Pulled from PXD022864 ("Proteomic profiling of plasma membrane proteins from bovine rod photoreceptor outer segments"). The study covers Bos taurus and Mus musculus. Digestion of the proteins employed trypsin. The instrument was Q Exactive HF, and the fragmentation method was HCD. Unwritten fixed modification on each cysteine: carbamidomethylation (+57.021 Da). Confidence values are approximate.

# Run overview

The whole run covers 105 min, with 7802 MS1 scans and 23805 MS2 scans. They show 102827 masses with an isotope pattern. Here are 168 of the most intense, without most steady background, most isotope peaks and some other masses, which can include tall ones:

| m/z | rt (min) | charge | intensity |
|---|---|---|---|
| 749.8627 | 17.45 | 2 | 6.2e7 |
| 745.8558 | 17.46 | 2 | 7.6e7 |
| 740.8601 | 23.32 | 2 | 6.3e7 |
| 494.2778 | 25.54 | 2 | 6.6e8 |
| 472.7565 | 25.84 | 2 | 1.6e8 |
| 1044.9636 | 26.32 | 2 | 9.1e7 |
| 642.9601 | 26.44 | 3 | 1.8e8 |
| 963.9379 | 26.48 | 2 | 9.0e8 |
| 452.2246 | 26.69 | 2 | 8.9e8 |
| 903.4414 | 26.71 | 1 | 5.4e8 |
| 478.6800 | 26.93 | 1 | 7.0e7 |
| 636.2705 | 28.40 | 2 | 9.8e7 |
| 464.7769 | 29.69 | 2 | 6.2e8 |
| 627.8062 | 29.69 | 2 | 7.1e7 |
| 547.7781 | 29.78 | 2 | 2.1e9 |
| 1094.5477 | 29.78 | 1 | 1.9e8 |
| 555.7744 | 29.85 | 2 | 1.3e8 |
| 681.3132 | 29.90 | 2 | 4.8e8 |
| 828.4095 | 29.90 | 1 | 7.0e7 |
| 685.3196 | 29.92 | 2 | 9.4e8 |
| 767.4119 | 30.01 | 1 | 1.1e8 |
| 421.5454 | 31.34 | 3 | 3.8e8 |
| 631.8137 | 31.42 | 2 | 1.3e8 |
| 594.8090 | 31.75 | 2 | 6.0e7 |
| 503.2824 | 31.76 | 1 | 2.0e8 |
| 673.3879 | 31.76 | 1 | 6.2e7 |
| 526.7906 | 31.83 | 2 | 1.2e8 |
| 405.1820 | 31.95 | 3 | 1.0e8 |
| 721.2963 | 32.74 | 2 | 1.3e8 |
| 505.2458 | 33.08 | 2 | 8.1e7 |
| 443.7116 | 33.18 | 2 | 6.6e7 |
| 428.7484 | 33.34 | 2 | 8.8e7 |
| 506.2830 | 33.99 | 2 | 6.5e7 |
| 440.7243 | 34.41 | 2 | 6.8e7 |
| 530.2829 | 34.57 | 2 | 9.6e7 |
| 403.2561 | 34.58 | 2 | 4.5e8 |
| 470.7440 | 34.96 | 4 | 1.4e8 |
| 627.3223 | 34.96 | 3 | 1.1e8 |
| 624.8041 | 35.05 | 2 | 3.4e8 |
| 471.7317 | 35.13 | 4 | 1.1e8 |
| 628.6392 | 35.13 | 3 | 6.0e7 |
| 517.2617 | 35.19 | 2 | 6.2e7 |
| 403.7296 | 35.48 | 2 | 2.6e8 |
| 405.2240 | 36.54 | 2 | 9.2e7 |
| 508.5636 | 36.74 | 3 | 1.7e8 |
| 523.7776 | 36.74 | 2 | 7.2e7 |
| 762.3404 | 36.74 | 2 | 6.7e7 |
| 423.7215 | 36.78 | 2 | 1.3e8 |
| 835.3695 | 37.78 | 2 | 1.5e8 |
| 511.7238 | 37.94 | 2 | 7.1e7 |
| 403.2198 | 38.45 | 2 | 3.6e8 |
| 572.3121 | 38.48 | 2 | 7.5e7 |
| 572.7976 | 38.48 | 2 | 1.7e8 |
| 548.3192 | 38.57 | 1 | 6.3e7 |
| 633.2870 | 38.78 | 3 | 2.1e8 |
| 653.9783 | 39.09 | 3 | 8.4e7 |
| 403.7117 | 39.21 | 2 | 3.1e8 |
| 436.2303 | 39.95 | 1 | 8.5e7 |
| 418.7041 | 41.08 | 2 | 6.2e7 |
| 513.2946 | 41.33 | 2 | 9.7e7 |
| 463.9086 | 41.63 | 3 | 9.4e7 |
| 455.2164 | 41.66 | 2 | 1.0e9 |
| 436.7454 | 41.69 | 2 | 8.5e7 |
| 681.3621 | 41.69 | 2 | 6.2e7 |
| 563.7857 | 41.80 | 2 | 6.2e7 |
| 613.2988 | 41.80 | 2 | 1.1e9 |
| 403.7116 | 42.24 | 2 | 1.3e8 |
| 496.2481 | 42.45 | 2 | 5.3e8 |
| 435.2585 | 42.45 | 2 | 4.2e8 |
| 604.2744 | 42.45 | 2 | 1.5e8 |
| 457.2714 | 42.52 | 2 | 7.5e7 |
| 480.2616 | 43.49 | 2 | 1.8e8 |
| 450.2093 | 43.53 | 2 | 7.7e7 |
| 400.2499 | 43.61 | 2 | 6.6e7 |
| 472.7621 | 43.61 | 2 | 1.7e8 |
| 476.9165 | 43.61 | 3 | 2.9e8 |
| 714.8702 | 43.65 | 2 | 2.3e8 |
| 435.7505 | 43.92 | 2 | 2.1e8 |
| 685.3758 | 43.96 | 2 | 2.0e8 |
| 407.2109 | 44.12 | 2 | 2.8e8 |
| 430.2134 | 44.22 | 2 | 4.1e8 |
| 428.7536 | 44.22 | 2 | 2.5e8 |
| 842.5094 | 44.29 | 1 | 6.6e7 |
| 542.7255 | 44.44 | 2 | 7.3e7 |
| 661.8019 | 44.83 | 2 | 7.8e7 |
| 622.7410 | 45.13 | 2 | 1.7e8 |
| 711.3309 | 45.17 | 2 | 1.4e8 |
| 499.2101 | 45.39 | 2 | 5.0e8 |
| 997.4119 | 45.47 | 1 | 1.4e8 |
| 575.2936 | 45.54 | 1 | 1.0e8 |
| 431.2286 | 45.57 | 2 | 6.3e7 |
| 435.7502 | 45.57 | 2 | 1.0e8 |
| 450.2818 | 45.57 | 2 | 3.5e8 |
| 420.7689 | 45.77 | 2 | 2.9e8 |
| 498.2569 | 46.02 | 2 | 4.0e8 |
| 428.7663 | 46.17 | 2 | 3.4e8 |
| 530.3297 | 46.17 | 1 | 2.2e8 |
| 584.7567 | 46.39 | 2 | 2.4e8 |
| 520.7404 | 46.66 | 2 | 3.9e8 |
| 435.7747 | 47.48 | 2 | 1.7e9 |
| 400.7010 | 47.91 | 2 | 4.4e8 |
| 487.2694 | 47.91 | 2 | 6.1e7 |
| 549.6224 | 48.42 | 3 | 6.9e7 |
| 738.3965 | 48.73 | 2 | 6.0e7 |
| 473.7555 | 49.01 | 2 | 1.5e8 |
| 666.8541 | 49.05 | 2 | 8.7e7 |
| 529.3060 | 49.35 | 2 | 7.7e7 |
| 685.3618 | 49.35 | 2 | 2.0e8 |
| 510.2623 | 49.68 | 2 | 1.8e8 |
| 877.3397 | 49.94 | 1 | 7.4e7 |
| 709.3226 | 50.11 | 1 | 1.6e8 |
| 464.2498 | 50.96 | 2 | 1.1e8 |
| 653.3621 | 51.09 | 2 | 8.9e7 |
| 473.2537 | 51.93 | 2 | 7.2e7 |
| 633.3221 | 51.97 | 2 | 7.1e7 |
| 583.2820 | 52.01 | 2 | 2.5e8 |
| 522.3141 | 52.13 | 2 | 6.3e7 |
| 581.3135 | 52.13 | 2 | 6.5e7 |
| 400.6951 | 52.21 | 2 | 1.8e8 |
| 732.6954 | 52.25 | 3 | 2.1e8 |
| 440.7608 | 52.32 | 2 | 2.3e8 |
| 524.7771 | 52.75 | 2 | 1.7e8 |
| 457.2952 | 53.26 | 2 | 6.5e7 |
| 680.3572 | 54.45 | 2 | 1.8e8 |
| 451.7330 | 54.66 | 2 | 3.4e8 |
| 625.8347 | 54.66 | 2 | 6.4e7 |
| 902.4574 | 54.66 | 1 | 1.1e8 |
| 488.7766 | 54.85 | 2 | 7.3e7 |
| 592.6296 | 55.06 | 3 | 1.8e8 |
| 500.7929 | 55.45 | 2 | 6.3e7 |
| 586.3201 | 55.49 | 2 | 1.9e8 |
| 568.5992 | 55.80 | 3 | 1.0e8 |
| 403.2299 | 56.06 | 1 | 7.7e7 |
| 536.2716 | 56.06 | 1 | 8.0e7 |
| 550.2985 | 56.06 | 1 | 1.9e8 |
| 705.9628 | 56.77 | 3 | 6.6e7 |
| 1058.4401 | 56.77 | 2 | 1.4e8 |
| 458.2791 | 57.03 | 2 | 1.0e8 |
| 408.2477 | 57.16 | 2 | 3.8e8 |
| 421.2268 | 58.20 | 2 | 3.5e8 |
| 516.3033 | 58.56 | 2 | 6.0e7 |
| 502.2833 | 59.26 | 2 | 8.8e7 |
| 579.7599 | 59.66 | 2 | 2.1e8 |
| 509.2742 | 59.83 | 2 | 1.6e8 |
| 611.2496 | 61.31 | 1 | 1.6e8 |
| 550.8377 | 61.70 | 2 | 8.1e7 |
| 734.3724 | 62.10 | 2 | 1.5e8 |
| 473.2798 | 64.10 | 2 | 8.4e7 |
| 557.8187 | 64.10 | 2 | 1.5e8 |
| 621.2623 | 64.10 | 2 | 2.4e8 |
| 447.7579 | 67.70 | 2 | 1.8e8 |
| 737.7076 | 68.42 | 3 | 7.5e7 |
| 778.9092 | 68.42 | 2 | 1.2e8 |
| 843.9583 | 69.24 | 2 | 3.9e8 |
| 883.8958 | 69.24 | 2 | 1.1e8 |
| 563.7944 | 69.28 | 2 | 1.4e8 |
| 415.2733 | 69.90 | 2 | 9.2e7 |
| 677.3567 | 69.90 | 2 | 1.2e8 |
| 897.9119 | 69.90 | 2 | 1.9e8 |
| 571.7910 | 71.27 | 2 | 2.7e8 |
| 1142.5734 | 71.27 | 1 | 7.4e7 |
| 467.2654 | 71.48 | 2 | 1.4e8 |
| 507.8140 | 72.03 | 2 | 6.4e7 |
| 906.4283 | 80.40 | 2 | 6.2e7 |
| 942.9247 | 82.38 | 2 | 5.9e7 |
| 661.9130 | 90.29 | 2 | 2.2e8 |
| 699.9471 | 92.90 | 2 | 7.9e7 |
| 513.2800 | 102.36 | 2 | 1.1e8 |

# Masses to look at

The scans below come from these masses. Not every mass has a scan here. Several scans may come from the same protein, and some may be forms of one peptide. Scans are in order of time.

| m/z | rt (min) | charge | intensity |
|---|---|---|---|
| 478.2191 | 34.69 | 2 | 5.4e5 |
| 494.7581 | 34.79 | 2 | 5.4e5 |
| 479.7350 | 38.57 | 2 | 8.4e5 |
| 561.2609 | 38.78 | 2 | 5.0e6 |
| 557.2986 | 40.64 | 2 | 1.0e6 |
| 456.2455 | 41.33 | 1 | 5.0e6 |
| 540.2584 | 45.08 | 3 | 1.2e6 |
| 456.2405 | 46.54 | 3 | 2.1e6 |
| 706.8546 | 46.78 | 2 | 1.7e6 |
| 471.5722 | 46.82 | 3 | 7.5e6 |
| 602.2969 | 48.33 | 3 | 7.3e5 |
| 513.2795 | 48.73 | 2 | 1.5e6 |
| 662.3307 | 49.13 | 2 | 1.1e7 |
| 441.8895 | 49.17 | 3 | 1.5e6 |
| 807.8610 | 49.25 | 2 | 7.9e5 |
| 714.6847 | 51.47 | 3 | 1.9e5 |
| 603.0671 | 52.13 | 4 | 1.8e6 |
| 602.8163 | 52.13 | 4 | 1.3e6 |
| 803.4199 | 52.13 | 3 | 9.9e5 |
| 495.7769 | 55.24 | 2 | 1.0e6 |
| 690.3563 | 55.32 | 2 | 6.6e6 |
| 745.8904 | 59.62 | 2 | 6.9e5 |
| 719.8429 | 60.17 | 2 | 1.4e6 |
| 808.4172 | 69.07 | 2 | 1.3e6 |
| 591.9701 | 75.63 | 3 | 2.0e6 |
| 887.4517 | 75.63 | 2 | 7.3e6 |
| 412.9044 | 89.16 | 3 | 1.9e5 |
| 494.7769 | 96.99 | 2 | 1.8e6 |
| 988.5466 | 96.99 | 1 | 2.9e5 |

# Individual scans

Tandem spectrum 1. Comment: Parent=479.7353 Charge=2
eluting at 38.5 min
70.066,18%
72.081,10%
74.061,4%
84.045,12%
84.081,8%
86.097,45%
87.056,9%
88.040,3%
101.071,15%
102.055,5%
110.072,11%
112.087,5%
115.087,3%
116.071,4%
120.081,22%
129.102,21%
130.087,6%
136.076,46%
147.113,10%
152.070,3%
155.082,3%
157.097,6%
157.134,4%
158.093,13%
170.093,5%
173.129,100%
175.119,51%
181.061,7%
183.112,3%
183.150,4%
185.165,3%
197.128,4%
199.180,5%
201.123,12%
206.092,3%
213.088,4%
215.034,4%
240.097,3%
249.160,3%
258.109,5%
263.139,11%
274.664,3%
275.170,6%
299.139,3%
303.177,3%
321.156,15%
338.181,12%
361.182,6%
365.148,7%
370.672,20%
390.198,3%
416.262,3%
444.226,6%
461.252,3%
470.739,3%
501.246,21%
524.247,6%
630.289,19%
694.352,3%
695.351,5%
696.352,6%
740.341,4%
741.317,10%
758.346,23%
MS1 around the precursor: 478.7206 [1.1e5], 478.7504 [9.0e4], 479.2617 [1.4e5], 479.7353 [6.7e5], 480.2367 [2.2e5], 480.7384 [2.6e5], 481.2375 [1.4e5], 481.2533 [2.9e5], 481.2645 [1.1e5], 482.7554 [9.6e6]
Assigned peaks: 173.13 -> a2, 175.12 -> y1, 136.08 -> Y immonium, 86.10 -> L/I immonium, 758.35 -> y5, 501.25 -> y3, 370.67 -> y5-H2O²⁺, 630.29 -> y4, 101.07 -> Q immonium, 321.16 -> y2-NH3, 158.09 -> y1-NH3, 84.05 -> E-H2O immonium, 338.18 -> y2, 201.12 -> b2, 741.32 -> y5-NH3, 258.11 -> int(QE), 102.06 -> E immonium, 112.09 -> R-NH3 immonium, 740.34 -> y5-H2O, 240.10 -> int(QE-H2O), 183.11 -> b2-H2O
Best candidate: SLQEYYR, very strong, 99%
From: Interphotoreceptor matrix proteoglycan 1 (Impg1, Q8R1W8)

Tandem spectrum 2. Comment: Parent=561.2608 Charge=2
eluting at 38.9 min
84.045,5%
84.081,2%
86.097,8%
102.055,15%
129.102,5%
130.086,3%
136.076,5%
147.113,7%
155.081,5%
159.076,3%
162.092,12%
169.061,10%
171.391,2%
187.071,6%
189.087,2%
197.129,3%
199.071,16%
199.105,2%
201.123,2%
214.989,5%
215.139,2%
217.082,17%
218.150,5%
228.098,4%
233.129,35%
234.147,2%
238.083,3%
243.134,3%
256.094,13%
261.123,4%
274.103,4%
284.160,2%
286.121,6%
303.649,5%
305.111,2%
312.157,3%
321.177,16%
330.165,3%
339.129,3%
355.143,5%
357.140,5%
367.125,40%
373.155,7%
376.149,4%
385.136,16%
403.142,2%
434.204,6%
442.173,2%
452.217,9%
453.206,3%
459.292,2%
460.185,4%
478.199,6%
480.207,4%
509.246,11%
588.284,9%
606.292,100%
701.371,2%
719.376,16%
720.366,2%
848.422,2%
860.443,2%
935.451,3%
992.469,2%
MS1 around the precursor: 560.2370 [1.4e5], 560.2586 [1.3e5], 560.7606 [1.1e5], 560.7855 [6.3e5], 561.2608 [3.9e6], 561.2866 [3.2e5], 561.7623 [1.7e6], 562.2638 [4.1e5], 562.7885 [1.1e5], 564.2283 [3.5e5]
Assigned peaks: 606.29 -> y6, 217.08 -> int(SE), 719.38 -> y7, 321.18 -> y3, 385.14 -> b4-H2O, 199.07 -> int(SE-H2O), 102.06 -> a1, 256.09 -> b3-H2O, 509.25 -> y5, 169.06 -> b2-H2O, 588.28 -> y6-H2O, 452.22 -> y4, 86.10 -> L/I immonium, 373.16 -> int(PGMS), 147.11 -> y1, 434.20 -> y4-H2O, 187.07 -> b2, 286.12 -> int(PGM), 155.08 -> int(PG), 84.05 -> E-H2O immonium, 303.65 -> y6²⁺, 129.10 -> y1-H2O, 274.10 -> b3, 460.19 -> int(PGMSS), 130.09 -> y1-NH3, 159.08 -> a2, 243.13 -> int(EL), 312.16 -> int(SEL-H2O), 330.17 -> int(SEL), 935.45 -> y9, 215.14 -> int(EL-CO), 84.08 -> K-NH3 immonium, 234.15 -> y2, 992.47 -> y10, 701.37 -> y7-H2O, 403.14 -> b4, 189.09 -> int(SE-CO), 848.42 -> y8
Best candidate: EGSELPGMSSK, very strong, 99%
From: Interphotoreceptor matrix proteoglycan 1 (Impg1, Q8R1W8)

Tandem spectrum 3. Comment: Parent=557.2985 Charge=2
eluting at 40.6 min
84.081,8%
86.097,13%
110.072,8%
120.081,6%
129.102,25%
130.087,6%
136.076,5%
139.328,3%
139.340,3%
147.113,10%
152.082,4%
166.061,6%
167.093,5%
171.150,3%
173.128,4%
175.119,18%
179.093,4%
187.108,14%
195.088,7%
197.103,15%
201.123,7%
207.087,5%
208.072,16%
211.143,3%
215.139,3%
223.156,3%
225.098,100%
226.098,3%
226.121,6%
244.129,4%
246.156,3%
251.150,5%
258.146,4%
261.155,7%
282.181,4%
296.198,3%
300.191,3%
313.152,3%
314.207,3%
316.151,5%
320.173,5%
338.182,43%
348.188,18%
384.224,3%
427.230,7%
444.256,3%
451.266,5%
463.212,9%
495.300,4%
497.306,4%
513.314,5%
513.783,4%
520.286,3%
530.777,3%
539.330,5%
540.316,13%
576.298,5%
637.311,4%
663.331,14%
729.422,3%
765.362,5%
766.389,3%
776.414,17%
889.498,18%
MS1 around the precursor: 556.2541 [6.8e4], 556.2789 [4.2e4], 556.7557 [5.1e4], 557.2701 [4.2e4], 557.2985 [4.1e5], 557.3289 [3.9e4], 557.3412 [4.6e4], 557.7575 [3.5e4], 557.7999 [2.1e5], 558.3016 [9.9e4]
Assigned peaks: 225.10 -> b2, 338.18 -> b3, 129.10 -> y1-H2O, 889.50 -> y8, 348.19 -> y3, 776.41 -> y7, 197.10 -> a2, 663.33 -> y6, 86.10 -> L/I immonium, 147.11 -> y1, 463.21 -> y4, 84.08 -> K-NH3 immonium, 110.07 -> H immonium, 261.16 -> y2, 201.12 -> int(LS), 130.09 -> y1-NH3, 576.30 -> y5, 251.15 -> int(HL), 316.15 -> int(SLD), 207.09 -> b2-H2O, 320.17 -> b3-H2O, 451.27 -> b4, 513.78 -> y9²⁺, 173.13 -> int(LS-CO), 244.13 -> y2-NH3, 296.20 -> int(LLS-H2O), 223.16 -> int(HL-CO), 520.29 -> b5-H2O, 314.21 -> int(LLS)
Best candidate: SHLLSLDSNK, very strong, 99%
From: Interphotoreceptor matrix proteoglycan 1 (Impg1, Q8R1W8)

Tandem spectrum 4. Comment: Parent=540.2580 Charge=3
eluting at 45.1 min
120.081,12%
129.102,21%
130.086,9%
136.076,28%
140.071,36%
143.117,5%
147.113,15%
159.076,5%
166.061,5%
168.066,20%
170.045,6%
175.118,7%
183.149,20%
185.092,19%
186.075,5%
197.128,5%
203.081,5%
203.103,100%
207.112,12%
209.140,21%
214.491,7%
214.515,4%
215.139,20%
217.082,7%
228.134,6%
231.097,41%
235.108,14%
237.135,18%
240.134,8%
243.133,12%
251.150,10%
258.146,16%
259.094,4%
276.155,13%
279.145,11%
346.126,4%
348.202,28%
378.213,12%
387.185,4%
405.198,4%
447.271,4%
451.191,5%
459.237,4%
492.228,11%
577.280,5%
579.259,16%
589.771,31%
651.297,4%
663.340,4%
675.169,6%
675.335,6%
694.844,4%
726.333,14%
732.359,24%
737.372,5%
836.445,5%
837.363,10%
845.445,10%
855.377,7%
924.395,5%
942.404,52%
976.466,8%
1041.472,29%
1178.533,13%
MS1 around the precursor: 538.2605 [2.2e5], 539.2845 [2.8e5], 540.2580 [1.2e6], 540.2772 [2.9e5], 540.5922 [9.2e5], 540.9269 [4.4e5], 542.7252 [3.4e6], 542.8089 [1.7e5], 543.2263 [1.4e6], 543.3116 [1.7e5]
Assigned peaks: 203.10 -> y3²⁺, 942.40 -> y8, 231.10 -> b2, 589.77 -> y10²⁺, 1041.47 -> y9, 348.20 -> int(PIH), 129.10 -> y1-H2O, 209.14 -> int(HV-CO), 237.14 -> int(HV), 579.26 -> y5, 258.15 -> y2-H2O, 147.11 -> y1, 726.33 -> y6, 235.11 -> int(FS), 276.16 -> y2, 1178.53 -> y10, 207.11 -> int(FS-CO), 120.08 -> F immonium, 492.23 -> y4, 251.15 -> int(IH), 837.36 -> y7-H2O, 130.09 -> y1-NH3, 855.38 -> y7, 217.08 -> int(SE), 924.40 -> y8-H2O, 405.20 -> y3, 694.84 -> y12²⁺, 447.27 -> int(PIHV), 259.09 -> int(EE), 346.13 -> int(SEE), 387.19 -> y3-H2O
Best candidate: TEPIHVSEFSSEEK, very strong, 99%
From: Interphotoreceptor matrix proteoglycan 1 (Impg1, Q8R1W8)

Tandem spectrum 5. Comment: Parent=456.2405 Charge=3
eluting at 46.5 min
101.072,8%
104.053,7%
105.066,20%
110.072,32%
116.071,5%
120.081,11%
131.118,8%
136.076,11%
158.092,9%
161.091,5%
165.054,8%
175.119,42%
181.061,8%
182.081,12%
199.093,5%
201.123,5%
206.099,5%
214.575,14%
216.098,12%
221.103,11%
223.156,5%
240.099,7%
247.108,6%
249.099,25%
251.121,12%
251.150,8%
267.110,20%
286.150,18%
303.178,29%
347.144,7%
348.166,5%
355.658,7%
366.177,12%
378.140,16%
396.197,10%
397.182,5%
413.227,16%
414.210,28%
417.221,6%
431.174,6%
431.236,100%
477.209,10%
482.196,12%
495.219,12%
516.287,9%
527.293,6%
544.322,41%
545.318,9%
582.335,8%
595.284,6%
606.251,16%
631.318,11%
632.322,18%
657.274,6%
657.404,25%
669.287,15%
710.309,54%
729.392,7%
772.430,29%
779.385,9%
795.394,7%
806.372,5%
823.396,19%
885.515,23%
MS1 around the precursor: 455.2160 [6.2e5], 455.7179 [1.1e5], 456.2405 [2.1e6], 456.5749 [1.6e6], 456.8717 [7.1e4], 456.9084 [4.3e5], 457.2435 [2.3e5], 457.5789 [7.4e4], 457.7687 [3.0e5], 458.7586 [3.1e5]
Assigned peaks: 431.24 -> y3, 710.31 -> b6, 175.12 -> y1, 544.32 -> y4, 110.07 -> H immonium, 772.43 -> y6, 303.18 -> y2, 414.21 -> y3-NH3, 249.10 -> int(EH-H2O), 657.40 -> y5, 885.52 -> y7, 267.11 -> int(EH), 823.40 -> b7, 286.15 -> y2-NH3, 413.23 -> y3-H2O, 366.18 -> int(HLD), 216.10 -> b2, 495.22 -> int(EHLD), 482.20 -> b4, 158.09 -> y1-NH3, 101.07 -> Q immonium, 251.15 -> int(HL), 355.66 -> b6²⁺, 795.39 -> a7, 347.14 -> b6-NH3²⁺, 527.29 -> y4-NH3, 595.28 -> b5, 223.16 -> int(HL-CO), 806.37 -> b7-NH3
Best candidate: SQEHLDLLQQR, very strong, 99%
From: Interphotoreceptor matrix proteoglycan 1 (Impg1, Q8R1W8)

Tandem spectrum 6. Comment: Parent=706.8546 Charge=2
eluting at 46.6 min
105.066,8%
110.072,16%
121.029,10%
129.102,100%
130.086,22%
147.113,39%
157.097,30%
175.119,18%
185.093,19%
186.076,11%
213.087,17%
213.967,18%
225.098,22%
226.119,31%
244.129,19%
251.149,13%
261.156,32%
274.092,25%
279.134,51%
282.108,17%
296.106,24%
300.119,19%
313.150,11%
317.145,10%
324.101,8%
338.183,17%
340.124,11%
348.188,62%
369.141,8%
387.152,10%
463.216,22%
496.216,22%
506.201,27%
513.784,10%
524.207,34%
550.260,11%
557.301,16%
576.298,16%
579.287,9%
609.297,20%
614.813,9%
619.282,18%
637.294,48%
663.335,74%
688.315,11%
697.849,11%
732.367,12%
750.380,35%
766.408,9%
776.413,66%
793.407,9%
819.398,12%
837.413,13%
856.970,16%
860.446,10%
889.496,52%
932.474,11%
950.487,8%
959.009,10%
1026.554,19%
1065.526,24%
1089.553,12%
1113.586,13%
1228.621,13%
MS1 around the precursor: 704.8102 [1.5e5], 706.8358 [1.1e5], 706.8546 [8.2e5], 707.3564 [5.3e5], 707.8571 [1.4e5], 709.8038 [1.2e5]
Against scan 3, the neutral mass is about 299.11 Da heavier. The peaks in common include that scan's y2, y3, y4, y5, y6, y7, y8 and y9²⁺. Shifted by that mass: that scan's b2 to 524.21 (b5 here), b3 to 637.29 (b6 here), b4 to 750.38 (b7 here).
Assigned peaks: 129.10 -> y1-H2O, 663.34 -> y6, 776.41 -> y7, 348.19 -> y3, 889.50 -> y8, 637.29 -> b6, 147.11 -> y1, 750.38 -> b7, 524.21 -> b5, 261.16 -> y2, 157.10 -> a2, 506.20 -> b5-H2O, 1065.53 -> b10, 225.10 -> int(SH), 496.22 -> a5, 463.22 -> y4, 130.09 -> y1-NH3, 609.30 -> a6, 300.12 -> b3, 185.09 -> b2, 1026.55 -> y9, 244.13 -> y2-NH3, 619.28 -> b6-H2O, 338.18 -> int(SHL), 282.11 -> b3-H2O, 213.09 -> int(PD), 576.30 -> y5, 110.07 -> H immonium, 557.30 -> y10²⁺, 1228.62 -> y11, 1113.59 -> y10, 837.41 -> b8, 251.15 -> int(HL), 819.40 -> b8-H2O, 732.37 -> b7-H2O, 932.47 -> b9-H2O, 697.85 -> prec-H2O²⁺, 550.26 -> int(PDSHL), 340.12 -> int(DSH), 513.78 -> y9²⁺, 387.15 -> b4, 614.81 -> y11²⁺, 950.49 -> b9, 369.14 -> b4-H2O
Best candidate: SPDSHLLSLDSNK, very strong, 99%
From: Interphotoreceptor matrix proteoglycan 1 (Impg1, Q8R1W8)

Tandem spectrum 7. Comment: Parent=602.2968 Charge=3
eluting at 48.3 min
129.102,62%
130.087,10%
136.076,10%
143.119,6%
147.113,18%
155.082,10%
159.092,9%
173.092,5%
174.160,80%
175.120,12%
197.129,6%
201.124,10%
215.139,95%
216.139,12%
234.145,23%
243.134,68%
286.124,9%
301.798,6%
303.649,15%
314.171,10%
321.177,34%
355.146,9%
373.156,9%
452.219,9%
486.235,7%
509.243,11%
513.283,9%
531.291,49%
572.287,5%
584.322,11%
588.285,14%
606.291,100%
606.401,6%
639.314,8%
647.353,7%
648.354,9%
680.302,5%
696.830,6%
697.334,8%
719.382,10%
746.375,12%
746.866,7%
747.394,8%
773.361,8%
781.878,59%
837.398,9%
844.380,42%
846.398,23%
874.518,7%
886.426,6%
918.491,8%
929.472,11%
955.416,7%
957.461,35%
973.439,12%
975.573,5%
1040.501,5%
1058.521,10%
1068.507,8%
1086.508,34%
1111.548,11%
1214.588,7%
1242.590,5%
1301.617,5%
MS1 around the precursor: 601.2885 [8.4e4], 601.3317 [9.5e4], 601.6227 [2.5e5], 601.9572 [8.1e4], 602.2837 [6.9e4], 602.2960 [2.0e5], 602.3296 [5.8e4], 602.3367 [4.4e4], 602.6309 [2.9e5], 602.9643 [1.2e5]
Against scan 2, the neutral mass is about 683.36 Da heavier. Recurring here: that scan's y1, y2, y3, y4, y5, y6, y6²⁺ and y7. Shifted by that mass: scan 2's b3 to 957.46 (b9 here), b4 to 1086.51 (b10 here).
Assigned peaks: 606.29 -> y6, 215.14 -> a2, 243.13 -> b2, 129.10 -> y1-H2O, 781.88 -> y15²⁺, 957.46 -> b9, 321.18 -> y3, 1086.51 -> b10, 234.15 -> y2, 846.40 -> y16²⁺, 147.11 -> y1, 303.65 -> y6²⁺, 588.29 -> y6-H2O, 929.47 -> a9, 509.24 -> y5, 719.38 -> y7, 130.09 -> y1-NH3, 155.08 -> int(PG), 314.17 -> b3, 373.16 -> int(PGMS), 837.40 -> y16-H2O²⁺, 452.22 -> y4, 286.12 -> int(PGM), 639.31 -> y12²⁺, 697.33 -> y13²⁺ 13C, 773.36 -> y15-NH3²⁺, 1068.51 -> b10-H2O, 696.83 -> y13²⁺
Best candidate: LEAVDREGSELPGMSSK, very strong, 99%
From: Interphotoreceptor matrix proteoglycan 1 (Impg1, Q8R1W8)

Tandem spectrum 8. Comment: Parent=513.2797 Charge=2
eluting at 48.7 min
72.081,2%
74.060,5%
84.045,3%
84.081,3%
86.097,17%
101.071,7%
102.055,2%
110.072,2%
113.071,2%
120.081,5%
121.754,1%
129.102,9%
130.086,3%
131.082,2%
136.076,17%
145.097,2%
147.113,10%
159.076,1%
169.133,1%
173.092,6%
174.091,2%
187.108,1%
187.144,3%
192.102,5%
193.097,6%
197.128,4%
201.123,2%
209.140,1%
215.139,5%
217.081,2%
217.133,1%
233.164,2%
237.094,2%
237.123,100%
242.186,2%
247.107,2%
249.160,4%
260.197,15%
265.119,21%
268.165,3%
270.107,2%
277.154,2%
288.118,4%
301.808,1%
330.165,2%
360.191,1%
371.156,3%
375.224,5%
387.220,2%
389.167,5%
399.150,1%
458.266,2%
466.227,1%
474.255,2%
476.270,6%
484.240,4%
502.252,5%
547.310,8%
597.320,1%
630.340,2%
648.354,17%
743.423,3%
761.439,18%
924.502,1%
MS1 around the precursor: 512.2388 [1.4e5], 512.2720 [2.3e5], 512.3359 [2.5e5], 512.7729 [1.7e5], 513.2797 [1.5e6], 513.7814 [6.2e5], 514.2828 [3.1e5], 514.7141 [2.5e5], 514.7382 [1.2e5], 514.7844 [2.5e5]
Assigned peaks: 237.12 -> a2, 265.12 -> b2, 761.44 -> y7, 86.10 -> L/I immonium, 648.35 -> y6, 136.08 -> Y immonium, 260.20 -> y2, 147.11 -> y1, 129.10 -> y1-H2O, 547.31 -> y5, 173.09 -> int(TA), 476.27 -> y4, 375.22 -> y3, 74.06 -> a1, 389.17 -> int(TATD), 215.14 -> int(LT), 288.12 -> int(ATD), 249.16 -> int(YL-CO), 197.13 -> int(LT-H2O), 187.14 -> int(LT-CO), 130.09 -> y1-NH3, 743.42 -> y7-H2O, 84.08 -> K-NH3 immonium, 270.11 -> int(ATD-H2O), 242.19 -> y2-H2O, 145.10 -> int(TA-CO), 277.15 -> int(YL), 247.11 -> b2-H2O, 217.08 -> int(TD), 330.17 -> int(TDL), 630.34 -> y6-H2O, 458.27 -> y4-H2O, 924.50 -> y8, 360.19 -> b3-H2O
Best candidate: TYLTATDLK, very strong, 99%
From: Interphotoreceptor matrix proteoglycan 1 (Impg1, Q8R1W8)

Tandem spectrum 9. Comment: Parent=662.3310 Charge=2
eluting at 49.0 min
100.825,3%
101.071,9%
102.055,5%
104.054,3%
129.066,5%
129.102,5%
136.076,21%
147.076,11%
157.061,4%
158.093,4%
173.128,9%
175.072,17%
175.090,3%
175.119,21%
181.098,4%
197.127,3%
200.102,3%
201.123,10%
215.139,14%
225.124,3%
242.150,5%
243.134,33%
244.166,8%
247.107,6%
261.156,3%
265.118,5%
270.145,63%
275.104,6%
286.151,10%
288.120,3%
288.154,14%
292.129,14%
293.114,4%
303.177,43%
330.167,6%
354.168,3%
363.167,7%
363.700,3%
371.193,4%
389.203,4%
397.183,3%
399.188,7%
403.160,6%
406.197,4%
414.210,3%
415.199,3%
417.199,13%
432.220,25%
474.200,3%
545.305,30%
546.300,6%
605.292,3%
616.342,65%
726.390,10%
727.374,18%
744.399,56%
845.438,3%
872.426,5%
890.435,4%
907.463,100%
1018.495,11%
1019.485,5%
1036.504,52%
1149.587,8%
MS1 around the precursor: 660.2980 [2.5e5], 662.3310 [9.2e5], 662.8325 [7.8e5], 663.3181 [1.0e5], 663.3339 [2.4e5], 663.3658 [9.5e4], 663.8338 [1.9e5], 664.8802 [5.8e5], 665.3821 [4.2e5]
Assigned peaks: 907.46 -> y7, 616.34 -> y5, 270.15 -> b3-H2O, 744.40 -> y6, 1036.50 -> y8, 303.18 -> y2, 243.13 -> int(LE), 545.31 -> y4, 432.22 -> y3, 175.12 -> y1, 136.08 -> Y immonium, 727.37 -> y6-NH3, 175.07 -> b2, 215.14 -> int(LE-CO), 288.15 -> b3, 292.13 -> int(YQ), 417.20 -> b4, 1018.50 -> y8-H2O, 147.08 -> a2, 726.39 -> y6-H2O, 286.15 -> y2-NH3, 201.12 -> int(SL), 173.13 -> int(SL-CO), 101.07 -> Q immonium, 1149.59 -> y9, 363.17 -> int(YQA), 399.19 -> b4-H2O, 275.10 -> int(EY-H2O), 330.17 -> int(SLE), 102.06 -> E immonium, 265.12 -> int(EY-CO), 1019.49 -> y8-NH3, 890.44 -> y7-NH3, 157.06 -> b2-H2O, 406.20 -> int(LEY), 389.20 -> a4, 158.09 -> y1-NH3, 293.11 -> int(EY), 371.19 -> int(LEQ), 225.12 -> int(LE-H2O), 414.21 -> y3-H2O, 200.10 -> int(QA), 363.70 -> y6-H2O²⁺
Best candidate: SSLEYQALEQR, very strong, 99%
From: Interphotoreceptor matrix proteoglycan 1 (Impg1, Q8R1W8)

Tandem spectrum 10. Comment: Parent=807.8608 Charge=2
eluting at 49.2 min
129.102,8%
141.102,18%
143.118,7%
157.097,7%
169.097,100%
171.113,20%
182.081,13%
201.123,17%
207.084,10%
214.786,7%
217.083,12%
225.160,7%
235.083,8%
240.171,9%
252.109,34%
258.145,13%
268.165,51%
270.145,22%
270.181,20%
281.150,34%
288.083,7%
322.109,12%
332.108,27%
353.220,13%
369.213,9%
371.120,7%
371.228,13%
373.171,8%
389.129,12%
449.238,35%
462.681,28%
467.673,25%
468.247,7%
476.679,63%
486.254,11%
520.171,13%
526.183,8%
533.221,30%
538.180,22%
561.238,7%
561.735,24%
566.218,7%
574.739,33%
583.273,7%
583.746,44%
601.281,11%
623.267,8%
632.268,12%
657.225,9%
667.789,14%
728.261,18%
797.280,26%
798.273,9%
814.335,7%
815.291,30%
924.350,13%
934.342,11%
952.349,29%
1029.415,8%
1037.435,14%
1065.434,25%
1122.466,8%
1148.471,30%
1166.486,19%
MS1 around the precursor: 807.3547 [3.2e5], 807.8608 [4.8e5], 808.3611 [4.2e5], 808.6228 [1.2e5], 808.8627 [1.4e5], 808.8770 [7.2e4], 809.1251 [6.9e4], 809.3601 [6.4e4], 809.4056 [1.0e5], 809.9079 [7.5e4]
Assigned peaks: 169.10 -> int(PA), 476.68 -> b8²⁺, 268.17 -> int(PAV), 583.75 -> b10²⁺, 449.24 -> y4, 281.15 -> y2, 252.11 -> b2, 574.74 -> b10-H2O²⁺, 533.22 -> b9²⁺, 815.29 -> b7, 1148.47 -> b10-H2O, 952.35 -> b8, 797.28 -> b7-H2O, 467.67 -> b8-H2O²⁺, 1065.43 -> b9, 270.15 -> int(TPA), 171.11 -> int(AV), 1166.49 -> b10, 728.26 -> b6, 141.10 -> int(PA-CO), 1037.44 -> a9, 667.79 -> b12²⁺, 924.35 -> a8, 182.08 -> y1, 632.27 -> b11²⁺, 934.34 -> b8-H2O, 798.27 -> b7-NH3, 657.23 -> b5, 369.21 -> int(TPAV), 235.08 -> b2-NH3, 623.27 -> b11-H2O²⁺, 526.18 -> b4, 143.12 -> int(AV-CO)
Best candidate: HNNCMASHLTPAVY, very strong, 99%
From: Creatine kinase U-type, mitochondrial (Ckmt1, P30275)

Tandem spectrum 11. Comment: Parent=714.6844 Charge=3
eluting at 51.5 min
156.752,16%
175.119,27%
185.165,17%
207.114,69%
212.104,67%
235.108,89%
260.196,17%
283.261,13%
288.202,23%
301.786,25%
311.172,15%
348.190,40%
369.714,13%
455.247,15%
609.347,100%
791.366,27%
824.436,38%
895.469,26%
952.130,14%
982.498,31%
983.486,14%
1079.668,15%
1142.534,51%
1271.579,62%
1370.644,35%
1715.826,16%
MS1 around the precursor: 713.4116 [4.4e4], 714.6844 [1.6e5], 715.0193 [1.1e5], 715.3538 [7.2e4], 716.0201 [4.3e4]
Assigned peaks: 609.35 -> y5, 235.11 -> b2, 207.11 -> a2, 212.10 -> int(NP), 1271.58 -> y11, 1142.53 -> y10, 348.19 -> b3, 824.44 -> y7, 1370.64 -> y12, 982.50 -> y9, 175.12 -> y1, 791.37 -> y14²⁺, 895.47 -> y8, 288.20 -> y2, 311.17 -> int(VNP), 983.49 -> b9-NH3
Best candidate: YAIVNPNVECSASQPSHLR, very strong, 99%
From: Centrosomal protein POC5 (Poc5, Q9DBS8)

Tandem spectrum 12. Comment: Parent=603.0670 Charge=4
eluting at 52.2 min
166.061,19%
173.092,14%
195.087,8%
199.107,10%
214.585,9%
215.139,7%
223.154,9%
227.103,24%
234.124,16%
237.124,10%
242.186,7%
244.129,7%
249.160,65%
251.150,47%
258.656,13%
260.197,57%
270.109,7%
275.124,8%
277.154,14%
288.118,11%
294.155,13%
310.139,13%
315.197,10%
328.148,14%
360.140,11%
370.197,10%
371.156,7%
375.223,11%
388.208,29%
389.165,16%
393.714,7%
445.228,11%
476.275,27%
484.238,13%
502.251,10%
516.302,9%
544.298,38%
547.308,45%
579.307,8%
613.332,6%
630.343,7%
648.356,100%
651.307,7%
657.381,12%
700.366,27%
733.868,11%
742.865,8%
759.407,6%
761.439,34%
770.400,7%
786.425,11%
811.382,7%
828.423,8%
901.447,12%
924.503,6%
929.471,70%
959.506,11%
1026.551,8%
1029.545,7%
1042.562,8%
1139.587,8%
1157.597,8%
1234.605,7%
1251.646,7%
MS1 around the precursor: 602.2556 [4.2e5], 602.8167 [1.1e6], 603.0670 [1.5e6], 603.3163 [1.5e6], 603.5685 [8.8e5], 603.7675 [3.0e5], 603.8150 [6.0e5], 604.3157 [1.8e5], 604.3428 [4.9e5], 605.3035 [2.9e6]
Assigned peaks: 648.36 -> y6, 249.16 -> int(YL-CO), 260.20 -> y2, 251.15 -> b2, 547.31 -> y5, 544.30 -> b5, 761.44 -> y7, 388.21 -> b3, 476.28 -> y4, 227.10 -> int(PE), 389.17 -> int(TATD), 277.15 -> int(YL), 328.15 -> int(PET), 173.09 -> int(TA), 294.16 -> int(HGV), 310.14 -> int(PET-H2O), 657.38 -> b6, 901.45 -> b8, 445.23 -> b4, 733.87 -> b13-H2O²⁺, 288.12 -> int(ATD), 375.22 -> y3, 786.43 -> b7, 199.11 -> int(PE-CO), 370.20 -> b3-H2O, 223.15 -> a2, 516.30 -> a5, 1157.60 -> b10, 195.09 -> int(HG), 1139.59 -> b10-H2O, 275.12 -> int(HH), 579.31 -> b10²⁺, 630.34 -> y6-H2O, 242.19 -> y2-H2O, 1029.55 -> b9, 215.14 -> int(LT), 1251.65 -> y11, 270.11 -> int(ATD-H2O), 393.71 -> b7²⁺, 244.13 -> int(DK), 924.50 -> y8
Best candidate: IHHGVIEDKQPETYLTATDLK picked at isotope +1, very strong, 99%
From: Interphotoreceptor matrix proteoglycan 1 (Impg1, Q8R1W8)

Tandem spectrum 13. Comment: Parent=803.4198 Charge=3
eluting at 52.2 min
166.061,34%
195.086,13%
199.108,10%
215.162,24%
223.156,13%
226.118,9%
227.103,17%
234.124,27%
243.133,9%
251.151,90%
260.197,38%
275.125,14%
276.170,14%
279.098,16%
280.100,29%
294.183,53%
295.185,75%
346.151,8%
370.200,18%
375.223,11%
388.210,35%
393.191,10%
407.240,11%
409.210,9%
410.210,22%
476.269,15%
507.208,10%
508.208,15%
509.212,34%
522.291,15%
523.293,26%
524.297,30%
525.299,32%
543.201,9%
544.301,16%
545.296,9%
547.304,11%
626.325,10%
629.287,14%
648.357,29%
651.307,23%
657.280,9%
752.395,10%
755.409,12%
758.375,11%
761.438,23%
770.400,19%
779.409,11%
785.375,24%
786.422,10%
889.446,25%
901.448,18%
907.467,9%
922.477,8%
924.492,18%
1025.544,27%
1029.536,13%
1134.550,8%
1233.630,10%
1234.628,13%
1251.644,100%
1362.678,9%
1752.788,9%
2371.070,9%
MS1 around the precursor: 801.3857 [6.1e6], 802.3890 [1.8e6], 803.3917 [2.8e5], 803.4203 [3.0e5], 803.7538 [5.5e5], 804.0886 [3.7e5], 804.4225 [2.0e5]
Compared with scan 8, the neutral mass is about 1382.69 Da heavier. The peaks in common include scan 8's y2, y3, y4, y5, y6, y7 and y8.
Assigned peaks: 1251.64 -> y11, 251.15 -> b2, 260.20 -> y2, 388.21 -> b3, 648.36 -> y6, 1025.54 -> y9, 761.44 -> y7, 370.20 -> b3-H2O, 924.49 -> y8, 901.45 -> b8, 227.10 -> int(PE), 544.30 -> b5, 476.27 -> y4, 275.13 -> int(HH), 1029.54 -> b9, 223.16 -> a2, 195.09 -> int(HG), 1234.63 -> y11-NH3, 547.30 -> y5, 375.22 -> y3, 407.24 -> int(HGVI), 626.33 -> y11²⁺, 1233.63 -> y11-H2O, 199.11 -> int(PE-CO), 786.42 -> b7, 226.12 -> int(QP), 243.13 -> int(IE), 907.47 -> y8-NH3, 1362.68 -> y12-NH3, 922.48 -> b16-H2O²⁺
Best candidate: IHHGVIEDKQPETYLTATDLK, very strong, 99%
From: Interphotoreceptor matrix proteoglycan 1 (Impg1, Q8R1W8)

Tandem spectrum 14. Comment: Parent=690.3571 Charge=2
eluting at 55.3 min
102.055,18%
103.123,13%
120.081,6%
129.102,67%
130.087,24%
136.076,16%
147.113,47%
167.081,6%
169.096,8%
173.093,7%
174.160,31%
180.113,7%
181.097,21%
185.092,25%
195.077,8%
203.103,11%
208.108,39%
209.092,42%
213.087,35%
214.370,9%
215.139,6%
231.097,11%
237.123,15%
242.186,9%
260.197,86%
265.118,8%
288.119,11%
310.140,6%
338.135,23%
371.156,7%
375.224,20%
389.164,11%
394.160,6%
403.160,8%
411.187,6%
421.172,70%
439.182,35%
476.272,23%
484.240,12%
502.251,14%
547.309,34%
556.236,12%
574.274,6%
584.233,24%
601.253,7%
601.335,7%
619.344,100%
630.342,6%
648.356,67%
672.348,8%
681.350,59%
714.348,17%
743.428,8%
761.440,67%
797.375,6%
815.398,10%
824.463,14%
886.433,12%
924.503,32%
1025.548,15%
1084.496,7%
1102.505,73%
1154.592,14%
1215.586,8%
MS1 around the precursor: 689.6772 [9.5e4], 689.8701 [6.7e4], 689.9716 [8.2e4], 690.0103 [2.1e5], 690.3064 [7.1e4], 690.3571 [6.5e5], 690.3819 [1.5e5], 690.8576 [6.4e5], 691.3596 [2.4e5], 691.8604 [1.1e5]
Compared with scan 8, this peptide measures about 354.15 Da heavier. The peaks in common include scan 8's y1, y2, y3, y4, y5, y6, y7 and y8.
Assigned peaks: 260.20 -> y2, 1102.51 -> b10-H2O, 761.44 -> y7, 648.36 -> y6, 129.10 -> y1-H2O, 681.35 -> prec-H2O²⁺, 147.11 -> y1, 209.09 -> b2-NH3, 208.11 -> b2-H2O, 213.09 -> int(ET-H2O), 439.18 -> b4-NH3, 547.31 -> y5, 924.50 -> y8, 130.09 -> y1-NH3, 476.27 -> y4, 338.14 -> b3-NH3, 375.22 -> y3, 102.06 -> E immonium, 714.35 -> b6-H2O, 136.08 -> Y immonium, 237.12 -> int(TY-CO), 1025.55 -> y9, 1154.59 -> y10, 886.43 -> b8-H2O, 203.10 -> int(ET-CO), 231.10 -> int(ET), 389.16 -> int(TATD), 288.12 -> int(ATD), 815.40 -> b7-H2O, 242.19 -> y2-H2O, 743.43 -> y7-H2O, 265.12 -> int(TY), 1215.59 -> b11-H2O, 173.09 -> int(TA), 394.16 -> int(ETY), 630.34 -> y6-H2O, 215.14 -> int(LT)
Best candidate: QPETYLTATDLK, very strong, 99%
From: Interphotoreceptor matrix proteoglycan 1 (Impg1, Q8R1W8)

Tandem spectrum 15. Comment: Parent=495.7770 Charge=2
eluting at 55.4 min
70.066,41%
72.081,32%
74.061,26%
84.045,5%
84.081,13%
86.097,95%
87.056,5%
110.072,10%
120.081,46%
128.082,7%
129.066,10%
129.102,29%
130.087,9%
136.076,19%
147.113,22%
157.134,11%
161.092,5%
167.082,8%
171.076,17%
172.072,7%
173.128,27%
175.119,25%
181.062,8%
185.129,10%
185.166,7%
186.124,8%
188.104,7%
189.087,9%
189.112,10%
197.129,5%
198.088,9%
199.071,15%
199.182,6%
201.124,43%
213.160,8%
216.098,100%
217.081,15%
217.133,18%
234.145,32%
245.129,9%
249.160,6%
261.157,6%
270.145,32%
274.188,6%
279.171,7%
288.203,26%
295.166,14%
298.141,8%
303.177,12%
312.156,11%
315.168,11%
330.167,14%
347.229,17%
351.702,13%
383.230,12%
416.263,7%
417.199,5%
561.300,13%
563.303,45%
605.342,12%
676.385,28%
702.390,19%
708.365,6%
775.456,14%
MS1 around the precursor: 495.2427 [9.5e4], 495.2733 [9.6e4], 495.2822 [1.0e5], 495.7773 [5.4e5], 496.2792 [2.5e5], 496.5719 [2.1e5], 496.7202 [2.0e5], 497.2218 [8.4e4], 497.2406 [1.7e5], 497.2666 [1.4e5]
Assigned peaks: 216.10 -> b2, 86.10 -> L/I immonium, 563.30 -> y5, 201.12 -> int(LS), 234.15 -> y2, 72.08 -> V immonium, 129.10 -> y1-H2O, 676.39 -> y6, 173.13 -> int(LS-CO), 74.06 -> a1, 147.11 -> y1, 347.23 -> y3, 217.08 -> int(SE), 199.07 -> b2-NH3, 775.46 -> y7, 330.17 -> int(LSE), 84.08 -> K-NH3 immonium, 315.17 -> b3, 312.16 -> int(LSE-H2O), 198.09 -> b2-H2O, 189.09 -> int(SE-CO), 130.09 -> y1-NH3, 298.14 -> b3-NH3, 213.16 -> int(VL), 188.10 -> a2, 185.17 -> int(VL-CO), 87.06 -> N immonium, 84.05 -> E-H2O immonium, 417.20 -> int(SELS)
Best candidate: TNVLSELSK, very strong, 99%
From: Centrosomal protein POC5 (Poc5, Q9DBS8)

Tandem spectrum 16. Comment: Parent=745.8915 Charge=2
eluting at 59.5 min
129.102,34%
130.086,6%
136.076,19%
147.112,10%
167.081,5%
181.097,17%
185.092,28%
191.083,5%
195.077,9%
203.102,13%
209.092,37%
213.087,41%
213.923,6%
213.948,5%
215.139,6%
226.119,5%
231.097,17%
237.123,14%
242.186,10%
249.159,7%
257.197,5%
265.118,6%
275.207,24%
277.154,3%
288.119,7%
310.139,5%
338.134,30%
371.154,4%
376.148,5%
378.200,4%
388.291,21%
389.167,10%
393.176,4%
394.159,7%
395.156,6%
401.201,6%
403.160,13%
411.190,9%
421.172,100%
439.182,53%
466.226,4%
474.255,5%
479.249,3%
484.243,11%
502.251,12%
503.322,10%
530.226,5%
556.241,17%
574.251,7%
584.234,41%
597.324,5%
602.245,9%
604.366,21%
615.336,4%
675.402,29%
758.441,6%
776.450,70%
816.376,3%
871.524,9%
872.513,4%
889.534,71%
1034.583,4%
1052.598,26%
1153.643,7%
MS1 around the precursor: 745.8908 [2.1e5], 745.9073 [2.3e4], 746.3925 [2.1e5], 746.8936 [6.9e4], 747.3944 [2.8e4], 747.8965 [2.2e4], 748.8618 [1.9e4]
Assigned peaks: 421.17 -> b4-H2O, 889.53 -> y8, 776.45 -> y7, 439.18 -> b4, 584.23 -> b5-H2O, 213.09 -> int(ET-H2O), 209.09 -> b2, 129.10 -> y1-H2O, 338.13 -> b3, 675.40 -> y6, 1052.60 -> y9, 275.21 -> y2, 388.29 -> y3, 604.37 -> y5, 136.08 -> Y immonium, 231.10 -> int(ET), 181.10 -> a2, 237.12 -> int(TY-CO), 203.10 -> int(ET-CO), 242.19 -> int(LK), 389.17 -> int(TATD), 503.32 -> y4, 147.11 -> y1, 602.25 -> b5, 411.19 -> a4, 871.52 -> y8-H2O, 288.12 -> int(ATD), 394.16 -> int(ETY), 249.16 -> int(YL-CO), 574.25 -> a5, 1153.64 -> y10, 265.12 -> int(TY), 758.44 -> y7-H2O, 401.20 -> int(ATDL), 215.14 -> int(LT), 130.09 -> y1-NH3, 376.15 -> int(ETY-H2O), 191.08 -> b2-H2O, 257.20 -> y2-H2O, 310.14 -> a3, 1034.58 -> y9-H2O, 378.20 -> int(TYL), 872.51 -> y8-NH3, 479.25 -> int(TYLT), 277.15 -> int(YL), 816.38 -> b7
Best candidate: [Gln->pyro-Glu]-QPETYLTATDLKK, very strong, 99%
From: Interphotoreceptor matrix proteoglycan 1 (Impg1, Q8R1W8)

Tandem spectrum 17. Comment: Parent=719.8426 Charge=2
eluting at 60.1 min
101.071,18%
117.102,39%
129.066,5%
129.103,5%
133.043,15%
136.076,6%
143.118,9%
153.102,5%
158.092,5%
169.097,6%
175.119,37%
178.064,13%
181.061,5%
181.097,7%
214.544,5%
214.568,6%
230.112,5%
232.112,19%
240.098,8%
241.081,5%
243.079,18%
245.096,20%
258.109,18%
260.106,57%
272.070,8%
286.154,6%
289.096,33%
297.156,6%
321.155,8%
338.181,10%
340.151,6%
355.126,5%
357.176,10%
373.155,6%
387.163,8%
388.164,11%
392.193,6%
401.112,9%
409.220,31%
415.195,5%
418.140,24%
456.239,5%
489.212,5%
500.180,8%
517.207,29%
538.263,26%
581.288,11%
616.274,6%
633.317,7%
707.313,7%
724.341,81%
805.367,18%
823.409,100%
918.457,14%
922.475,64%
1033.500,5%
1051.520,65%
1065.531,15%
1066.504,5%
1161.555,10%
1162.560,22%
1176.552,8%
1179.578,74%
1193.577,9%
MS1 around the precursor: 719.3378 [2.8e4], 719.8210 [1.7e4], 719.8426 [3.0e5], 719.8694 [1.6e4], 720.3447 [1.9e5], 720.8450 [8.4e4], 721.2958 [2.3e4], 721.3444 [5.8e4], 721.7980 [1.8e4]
Assigned peaks: 823.41 -> y6, 724.34 -> y5, 1179.58 -> y9, 1051.52 -> y8, 922.48 -> y7, 260.11 -> b2, 175.12 -> y1, 289.10 -> int(CQ), 409.22 -> y3, 517.21 -> b4, 538.26 -> y4, 418.14 -> int(CQE), 1162.56 -> y9-NH3, 232.11 -> a2, 101.07 -> Q immonium, 258.11 -> int(QE), 133.04 -> C(cam) immonium, 388.16 -> b3, 581.29 -> y9-H2O²⁺, 357.18 -> int(QEV), 338.18 -> y2, 321.16 -> y2-NH3, 240.10 -> int(QE-H2O), 387.16 -> int(WEA), 500.18 -> b4-NH3, 707.31 -> y5-NH3, 286.15 -> int(VW), 616.27 -> b5, 136.08 -> Y immonium, 392.19 -> y3-NH3, 158.09 -> y1-NH3, 489.21 -> a4, 230.11 -> int(QE-CO), 415.20 -> int(VWE), 1033.50 -> y8-H2O
Best candidate: VCQEVVWEAYR, very strong, 99%
From: Interphotoreceptor matrix proteoglycan 1 (Impg1, Q8R1W8)

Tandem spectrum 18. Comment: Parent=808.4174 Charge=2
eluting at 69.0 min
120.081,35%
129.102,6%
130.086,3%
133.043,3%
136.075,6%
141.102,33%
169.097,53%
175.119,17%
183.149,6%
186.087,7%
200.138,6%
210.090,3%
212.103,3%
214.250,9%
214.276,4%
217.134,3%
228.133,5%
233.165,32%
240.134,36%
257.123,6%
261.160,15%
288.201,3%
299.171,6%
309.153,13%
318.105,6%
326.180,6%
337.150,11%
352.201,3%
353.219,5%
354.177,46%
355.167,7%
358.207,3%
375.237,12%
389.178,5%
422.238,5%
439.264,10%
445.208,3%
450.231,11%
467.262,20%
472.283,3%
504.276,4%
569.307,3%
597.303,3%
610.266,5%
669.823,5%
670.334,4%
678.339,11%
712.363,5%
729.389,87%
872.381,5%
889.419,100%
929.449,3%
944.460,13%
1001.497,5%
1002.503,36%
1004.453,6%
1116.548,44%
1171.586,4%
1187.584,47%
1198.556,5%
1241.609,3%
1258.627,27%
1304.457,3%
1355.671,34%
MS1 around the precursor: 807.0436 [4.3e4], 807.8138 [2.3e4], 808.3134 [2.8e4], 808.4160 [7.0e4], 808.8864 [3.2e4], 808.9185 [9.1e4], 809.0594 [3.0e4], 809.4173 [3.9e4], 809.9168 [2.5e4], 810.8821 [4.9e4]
Assigned peaks: 889.42 -> y7, 729.39 -> y6, 169.10 -> int(PA), 1187.58 -> y10, 354.18 -> int(PAAN), 1116.55 -> y9, 240.13 -> int(PAA), 1002.50 -> y8, 120.08 -> F immonium, 1355.67 -> y12, 141.10 -> int(PA-CO), 233.17 -> a2, 1258.63 -> y11, 467.26 -> int(PAANI), 175.12 -> y1, 261.16 -> b2, 375.24 -> y3, 678.34 -> y12²⁺, 186.09 -> int(AN), 299.17 -> int(ANI), 257.12 -> int(AAN), 200.14 -> int(NI-CO), 712.36 -> y6-NH3, 669.82 -> y12-NH3²⁺, 228.13 -> int(NI), 504.28 -> y4, 133.04 -> C(cam) immonium, 597.30 -> b6-NH3, 288.20 -> y2, 358.21 -> b3, 445.21 -> y7²⁺, 1241.61 -> b11
Best candidate: LFPAANICPQESLR, very strong, 99%
From: Interphotoreceptor matrix proteoglycan 1 (Impg1, Q8R1W8)

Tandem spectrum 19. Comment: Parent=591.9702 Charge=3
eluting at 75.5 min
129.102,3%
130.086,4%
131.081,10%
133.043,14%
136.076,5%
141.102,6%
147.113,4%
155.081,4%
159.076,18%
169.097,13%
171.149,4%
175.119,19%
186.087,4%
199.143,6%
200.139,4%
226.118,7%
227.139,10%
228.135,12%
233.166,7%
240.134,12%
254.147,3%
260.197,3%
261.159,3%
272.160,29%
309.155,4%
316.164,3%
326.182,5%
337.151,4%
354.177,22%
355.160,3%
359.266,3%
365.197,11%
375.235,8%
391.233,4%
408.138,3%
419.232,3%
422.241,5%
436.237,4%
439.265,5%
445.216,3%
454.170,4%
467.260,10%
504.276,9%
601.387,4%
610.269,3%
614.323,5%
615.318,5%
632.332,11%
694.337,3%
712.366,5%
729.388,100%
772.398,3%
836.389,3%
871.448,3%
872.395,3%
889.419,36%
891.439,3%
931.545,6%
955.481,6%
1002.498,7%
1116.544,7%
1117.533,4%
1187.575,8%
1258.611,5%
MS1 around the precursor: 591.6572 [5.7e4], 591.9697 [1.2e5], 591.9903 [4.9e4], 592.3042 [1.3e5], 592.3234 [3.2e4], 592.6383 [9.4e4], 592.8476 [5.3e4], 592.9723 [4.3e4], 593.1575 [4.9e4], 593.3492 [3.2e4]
Relative to scan 18, this peptide measures about 158.07 Da heavier. Shared peaks include scan 18's y4, y6, y7, y7²⁺, y8, y9, y10 and y11. Moved by the same mass: scan 18's b2 to 419.23 (b4 here).
Assigned peaks: 729.39 -> y6, 889.42 -> y7, 272.16 -> b3, 354.18 -> int(PAAN), 175.12 -> y1, 159.08 -> b2, 133.04 -> C(cam) immonium, 169.10 -> int(PA), 240.13 -> int(PAA), 228.14 -> int(NI), 632.33 -> y5, 365.20 -> y6²⁺, 467.26 -> int(PAANI), 131.08 -> a2, 504.28 -> y4, 375.24 -> y3, 1187.58 -> y10, 1002.50 -> y8, 226.12 -> int(PQ), 1116.54 -> y9, 233.17 -> int(LF-CO), 141.10 -> int(PA-CO), 1258.61 -> y11, 712.37 -> y6-NH3, 614.32 -> y5-H2O, 186.09 -> int(AN), 337.15 -> int(PQE-H2O), 391.23 -> a4, 200.14 -> int(NI-CO), 316.16 -> int(FPA), 772.40 -> b8, 355.16 -> int(PQE), 872.40 -> y7-NH3, 254.15 -> b3-H2O, 419.23 -> b4, 261.16 -> int(LF), 445.22 -> y7²⁺
Best candidate: SALFPAANICPQESLR, very strong, 99%
From: Interphotoreceptor matrix proteoglycan 1 (Impg1, Q8R1W8)

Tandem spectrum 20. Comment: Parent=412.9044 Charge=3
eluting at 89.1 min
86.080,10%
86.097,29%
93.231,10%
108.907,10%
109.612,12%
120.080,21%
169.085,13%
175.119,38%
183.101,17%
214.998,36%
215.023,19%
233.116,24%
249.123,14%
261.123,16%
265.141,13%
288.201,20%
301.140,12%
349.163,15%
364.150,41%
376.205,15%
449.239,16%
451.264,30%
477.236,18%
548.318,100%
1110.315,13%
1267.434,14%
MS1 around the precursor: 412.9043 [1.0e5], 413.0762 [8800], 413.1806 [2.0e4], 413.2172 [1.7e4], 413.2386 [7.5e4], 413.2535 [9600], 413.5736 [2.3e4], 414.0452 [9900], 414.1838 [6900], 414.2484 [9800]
Assigned peaks: 548.32 -> y4, 364.15 -> b3, 175.12 -> y1, 451.26 -> y3, 86.10 -> L/I immonium, 120.08 -> F immonium, 288.20 -> y2, 477.24 -> b4, 261.12 -> int(PY), 449.24 -> a4, 249.12 -> b2
Best candidate: FTDLLVPYLR, very strong, 99%
From: Interphotoreceptor matrix proteoglycan 1 (Impg1, Q8R1W8)

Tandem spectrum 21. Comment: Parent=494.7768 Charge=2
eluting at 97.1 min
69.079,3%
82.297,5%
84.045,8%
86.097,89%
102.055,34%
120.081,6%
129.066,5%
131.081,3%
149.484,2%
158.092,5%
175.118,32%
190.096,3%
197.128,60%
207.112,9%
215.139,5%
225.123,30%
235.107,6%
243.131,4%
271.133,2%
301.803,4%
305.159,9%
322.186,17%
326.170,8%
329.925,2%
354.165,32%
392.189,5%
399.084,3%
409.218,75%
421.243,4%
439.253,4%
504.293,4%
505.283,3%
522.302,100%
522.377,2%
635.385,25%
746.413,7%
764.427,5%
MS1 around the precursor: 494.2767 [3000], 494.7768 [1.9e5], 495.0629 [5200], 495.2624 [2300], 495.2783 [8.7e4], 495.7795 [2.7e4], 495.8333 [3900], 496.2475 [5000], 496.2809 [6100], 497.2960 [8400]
Assigned peaks: 522.30 -> y4, 86.10 -> L/I immonium, 409.22 -> y3, 197.13 -> a2, 102.06 -> E immonium, 354.17 -> b3, 175.12 -> y1, 225.12 -> b2, 635.39 -> y5, 322.19 -> y2, 305.16 -> y2-NH3, 207.11 -> b2-H2O, 326.17 -> a3, 84.05 -> a1, 746.41 -> y6-H2O, 120.08 -> F immonium, 235.11 -> int(SF), 764.43 -> y6, 392.19 -> y3-NH3, 215.14 -> int(LE-CO), 158.09 -> y1-NH3, 243.13 -> int(LE), 504.29 -> y4-H2O
Best candidate: [Gln->pyro-Glu]-QLEILSFR, very strong, 99%
From: Interphotoreceptor matrix proteoglycan 1 (Impg1, Q8R1W8)

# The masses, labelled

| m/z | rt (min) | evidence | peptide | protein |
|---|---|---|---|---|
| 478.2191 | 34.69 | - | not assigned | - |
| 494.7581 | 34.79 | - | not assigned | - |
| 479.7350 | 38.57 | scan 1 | SLQEYYR | Impg1 |
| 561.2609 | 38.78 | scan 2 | EGSELPGMSSK | Impg1 |
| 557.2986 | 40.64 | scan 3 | SHLLSLDSNK | Impg1 |
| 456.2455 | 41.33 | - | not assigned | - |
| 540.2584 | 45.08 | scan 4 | TEPIHVSEFSSEEK | Impg1 |
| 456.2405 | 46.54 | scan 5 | SQEHLDLLQQR | Impg1 |
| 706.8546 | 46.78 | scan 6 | SPDSHLLSLDSNK | Impg1 |
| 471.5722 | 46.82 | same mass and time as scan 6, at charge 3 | SPDSHLLSLDSNK | Impg1 |
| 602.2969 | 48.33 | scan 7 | LEAVDREGSELPGMSSK | Impg1 |
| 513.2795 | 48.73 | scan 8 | TYLTATDLK | Impg1 |
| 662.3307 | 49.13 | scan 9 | SSLEYQALEQR | Impg1 |
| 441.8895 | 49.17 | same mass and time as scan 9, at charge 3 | SSLEYQALEQR | Impg1 |
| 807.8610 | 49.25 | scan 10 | HNNCMASHLTPAVY | Ckmt1 |
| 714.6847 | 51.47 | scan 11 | YAIVNPNVECSASQPSHLR | Poc5 |
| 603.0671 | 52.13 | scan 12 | IHHGVIEDKQPETYLTATDLK picked at isotope +1 | Impg1 |
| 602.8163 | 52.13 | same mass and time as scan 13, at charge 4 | IHHGVIEDKQPETYLTATDLK | Impg1 |
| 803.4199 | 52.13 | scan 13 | IHHGVIEDKQPETYLTATDLK | Impg1 |
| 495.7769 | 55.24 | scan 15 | TNVLSELSK | Poc5 |
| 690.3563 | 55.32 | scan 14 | QPETYLTATDLK | Impg1 |
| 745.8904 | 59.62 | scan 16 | [Gln->pyro-Glu]-QPETYLTATDLKK | Impg1 |
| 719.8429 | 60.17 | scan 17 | VCQEVVWEAYR | Impg1 |
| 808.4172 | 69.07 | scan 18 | LFPAANICPQESLR | Impg1 |
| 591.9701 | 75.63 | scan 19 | SALFPAANICPQESLR | Impg1 |
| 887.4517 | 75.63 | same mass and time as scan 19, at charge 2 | SALFPAANICPQESLR | Impg1 |
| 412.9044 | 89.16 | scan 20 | FTDLLVPYLR | Impg1 |
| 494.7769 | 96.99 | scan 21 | [Gln->pyro-Glu]-QLEILSFR | Impg1 |
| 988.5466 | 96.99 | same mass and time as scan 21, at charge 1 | [Gln->pyro-Glu]-QLEILSFR | Impg1 |

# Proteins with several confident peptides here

- Scans 1, 2, 3, 4, 5, 6, 7, 8, 9, 12, 13, 14, 16, 17, 18, 19, 20 and 21: 17 peptides of Interphotoreceptor matrix proteoglycan 1 (Impg1, Q8R1W8). These scans cover residues 71-86, 91-97, 100-110, 146-156, 225-238, 320-332, 338-359, 419-435, 598-618 and 626-633 of its 798 residues.
- Scans 11 and 15: 2 peptides of Centrosomal protein POC5 (Poc5, Q9DBS8). These scans cover residues 35-53 and 156-164 of its 558 residues.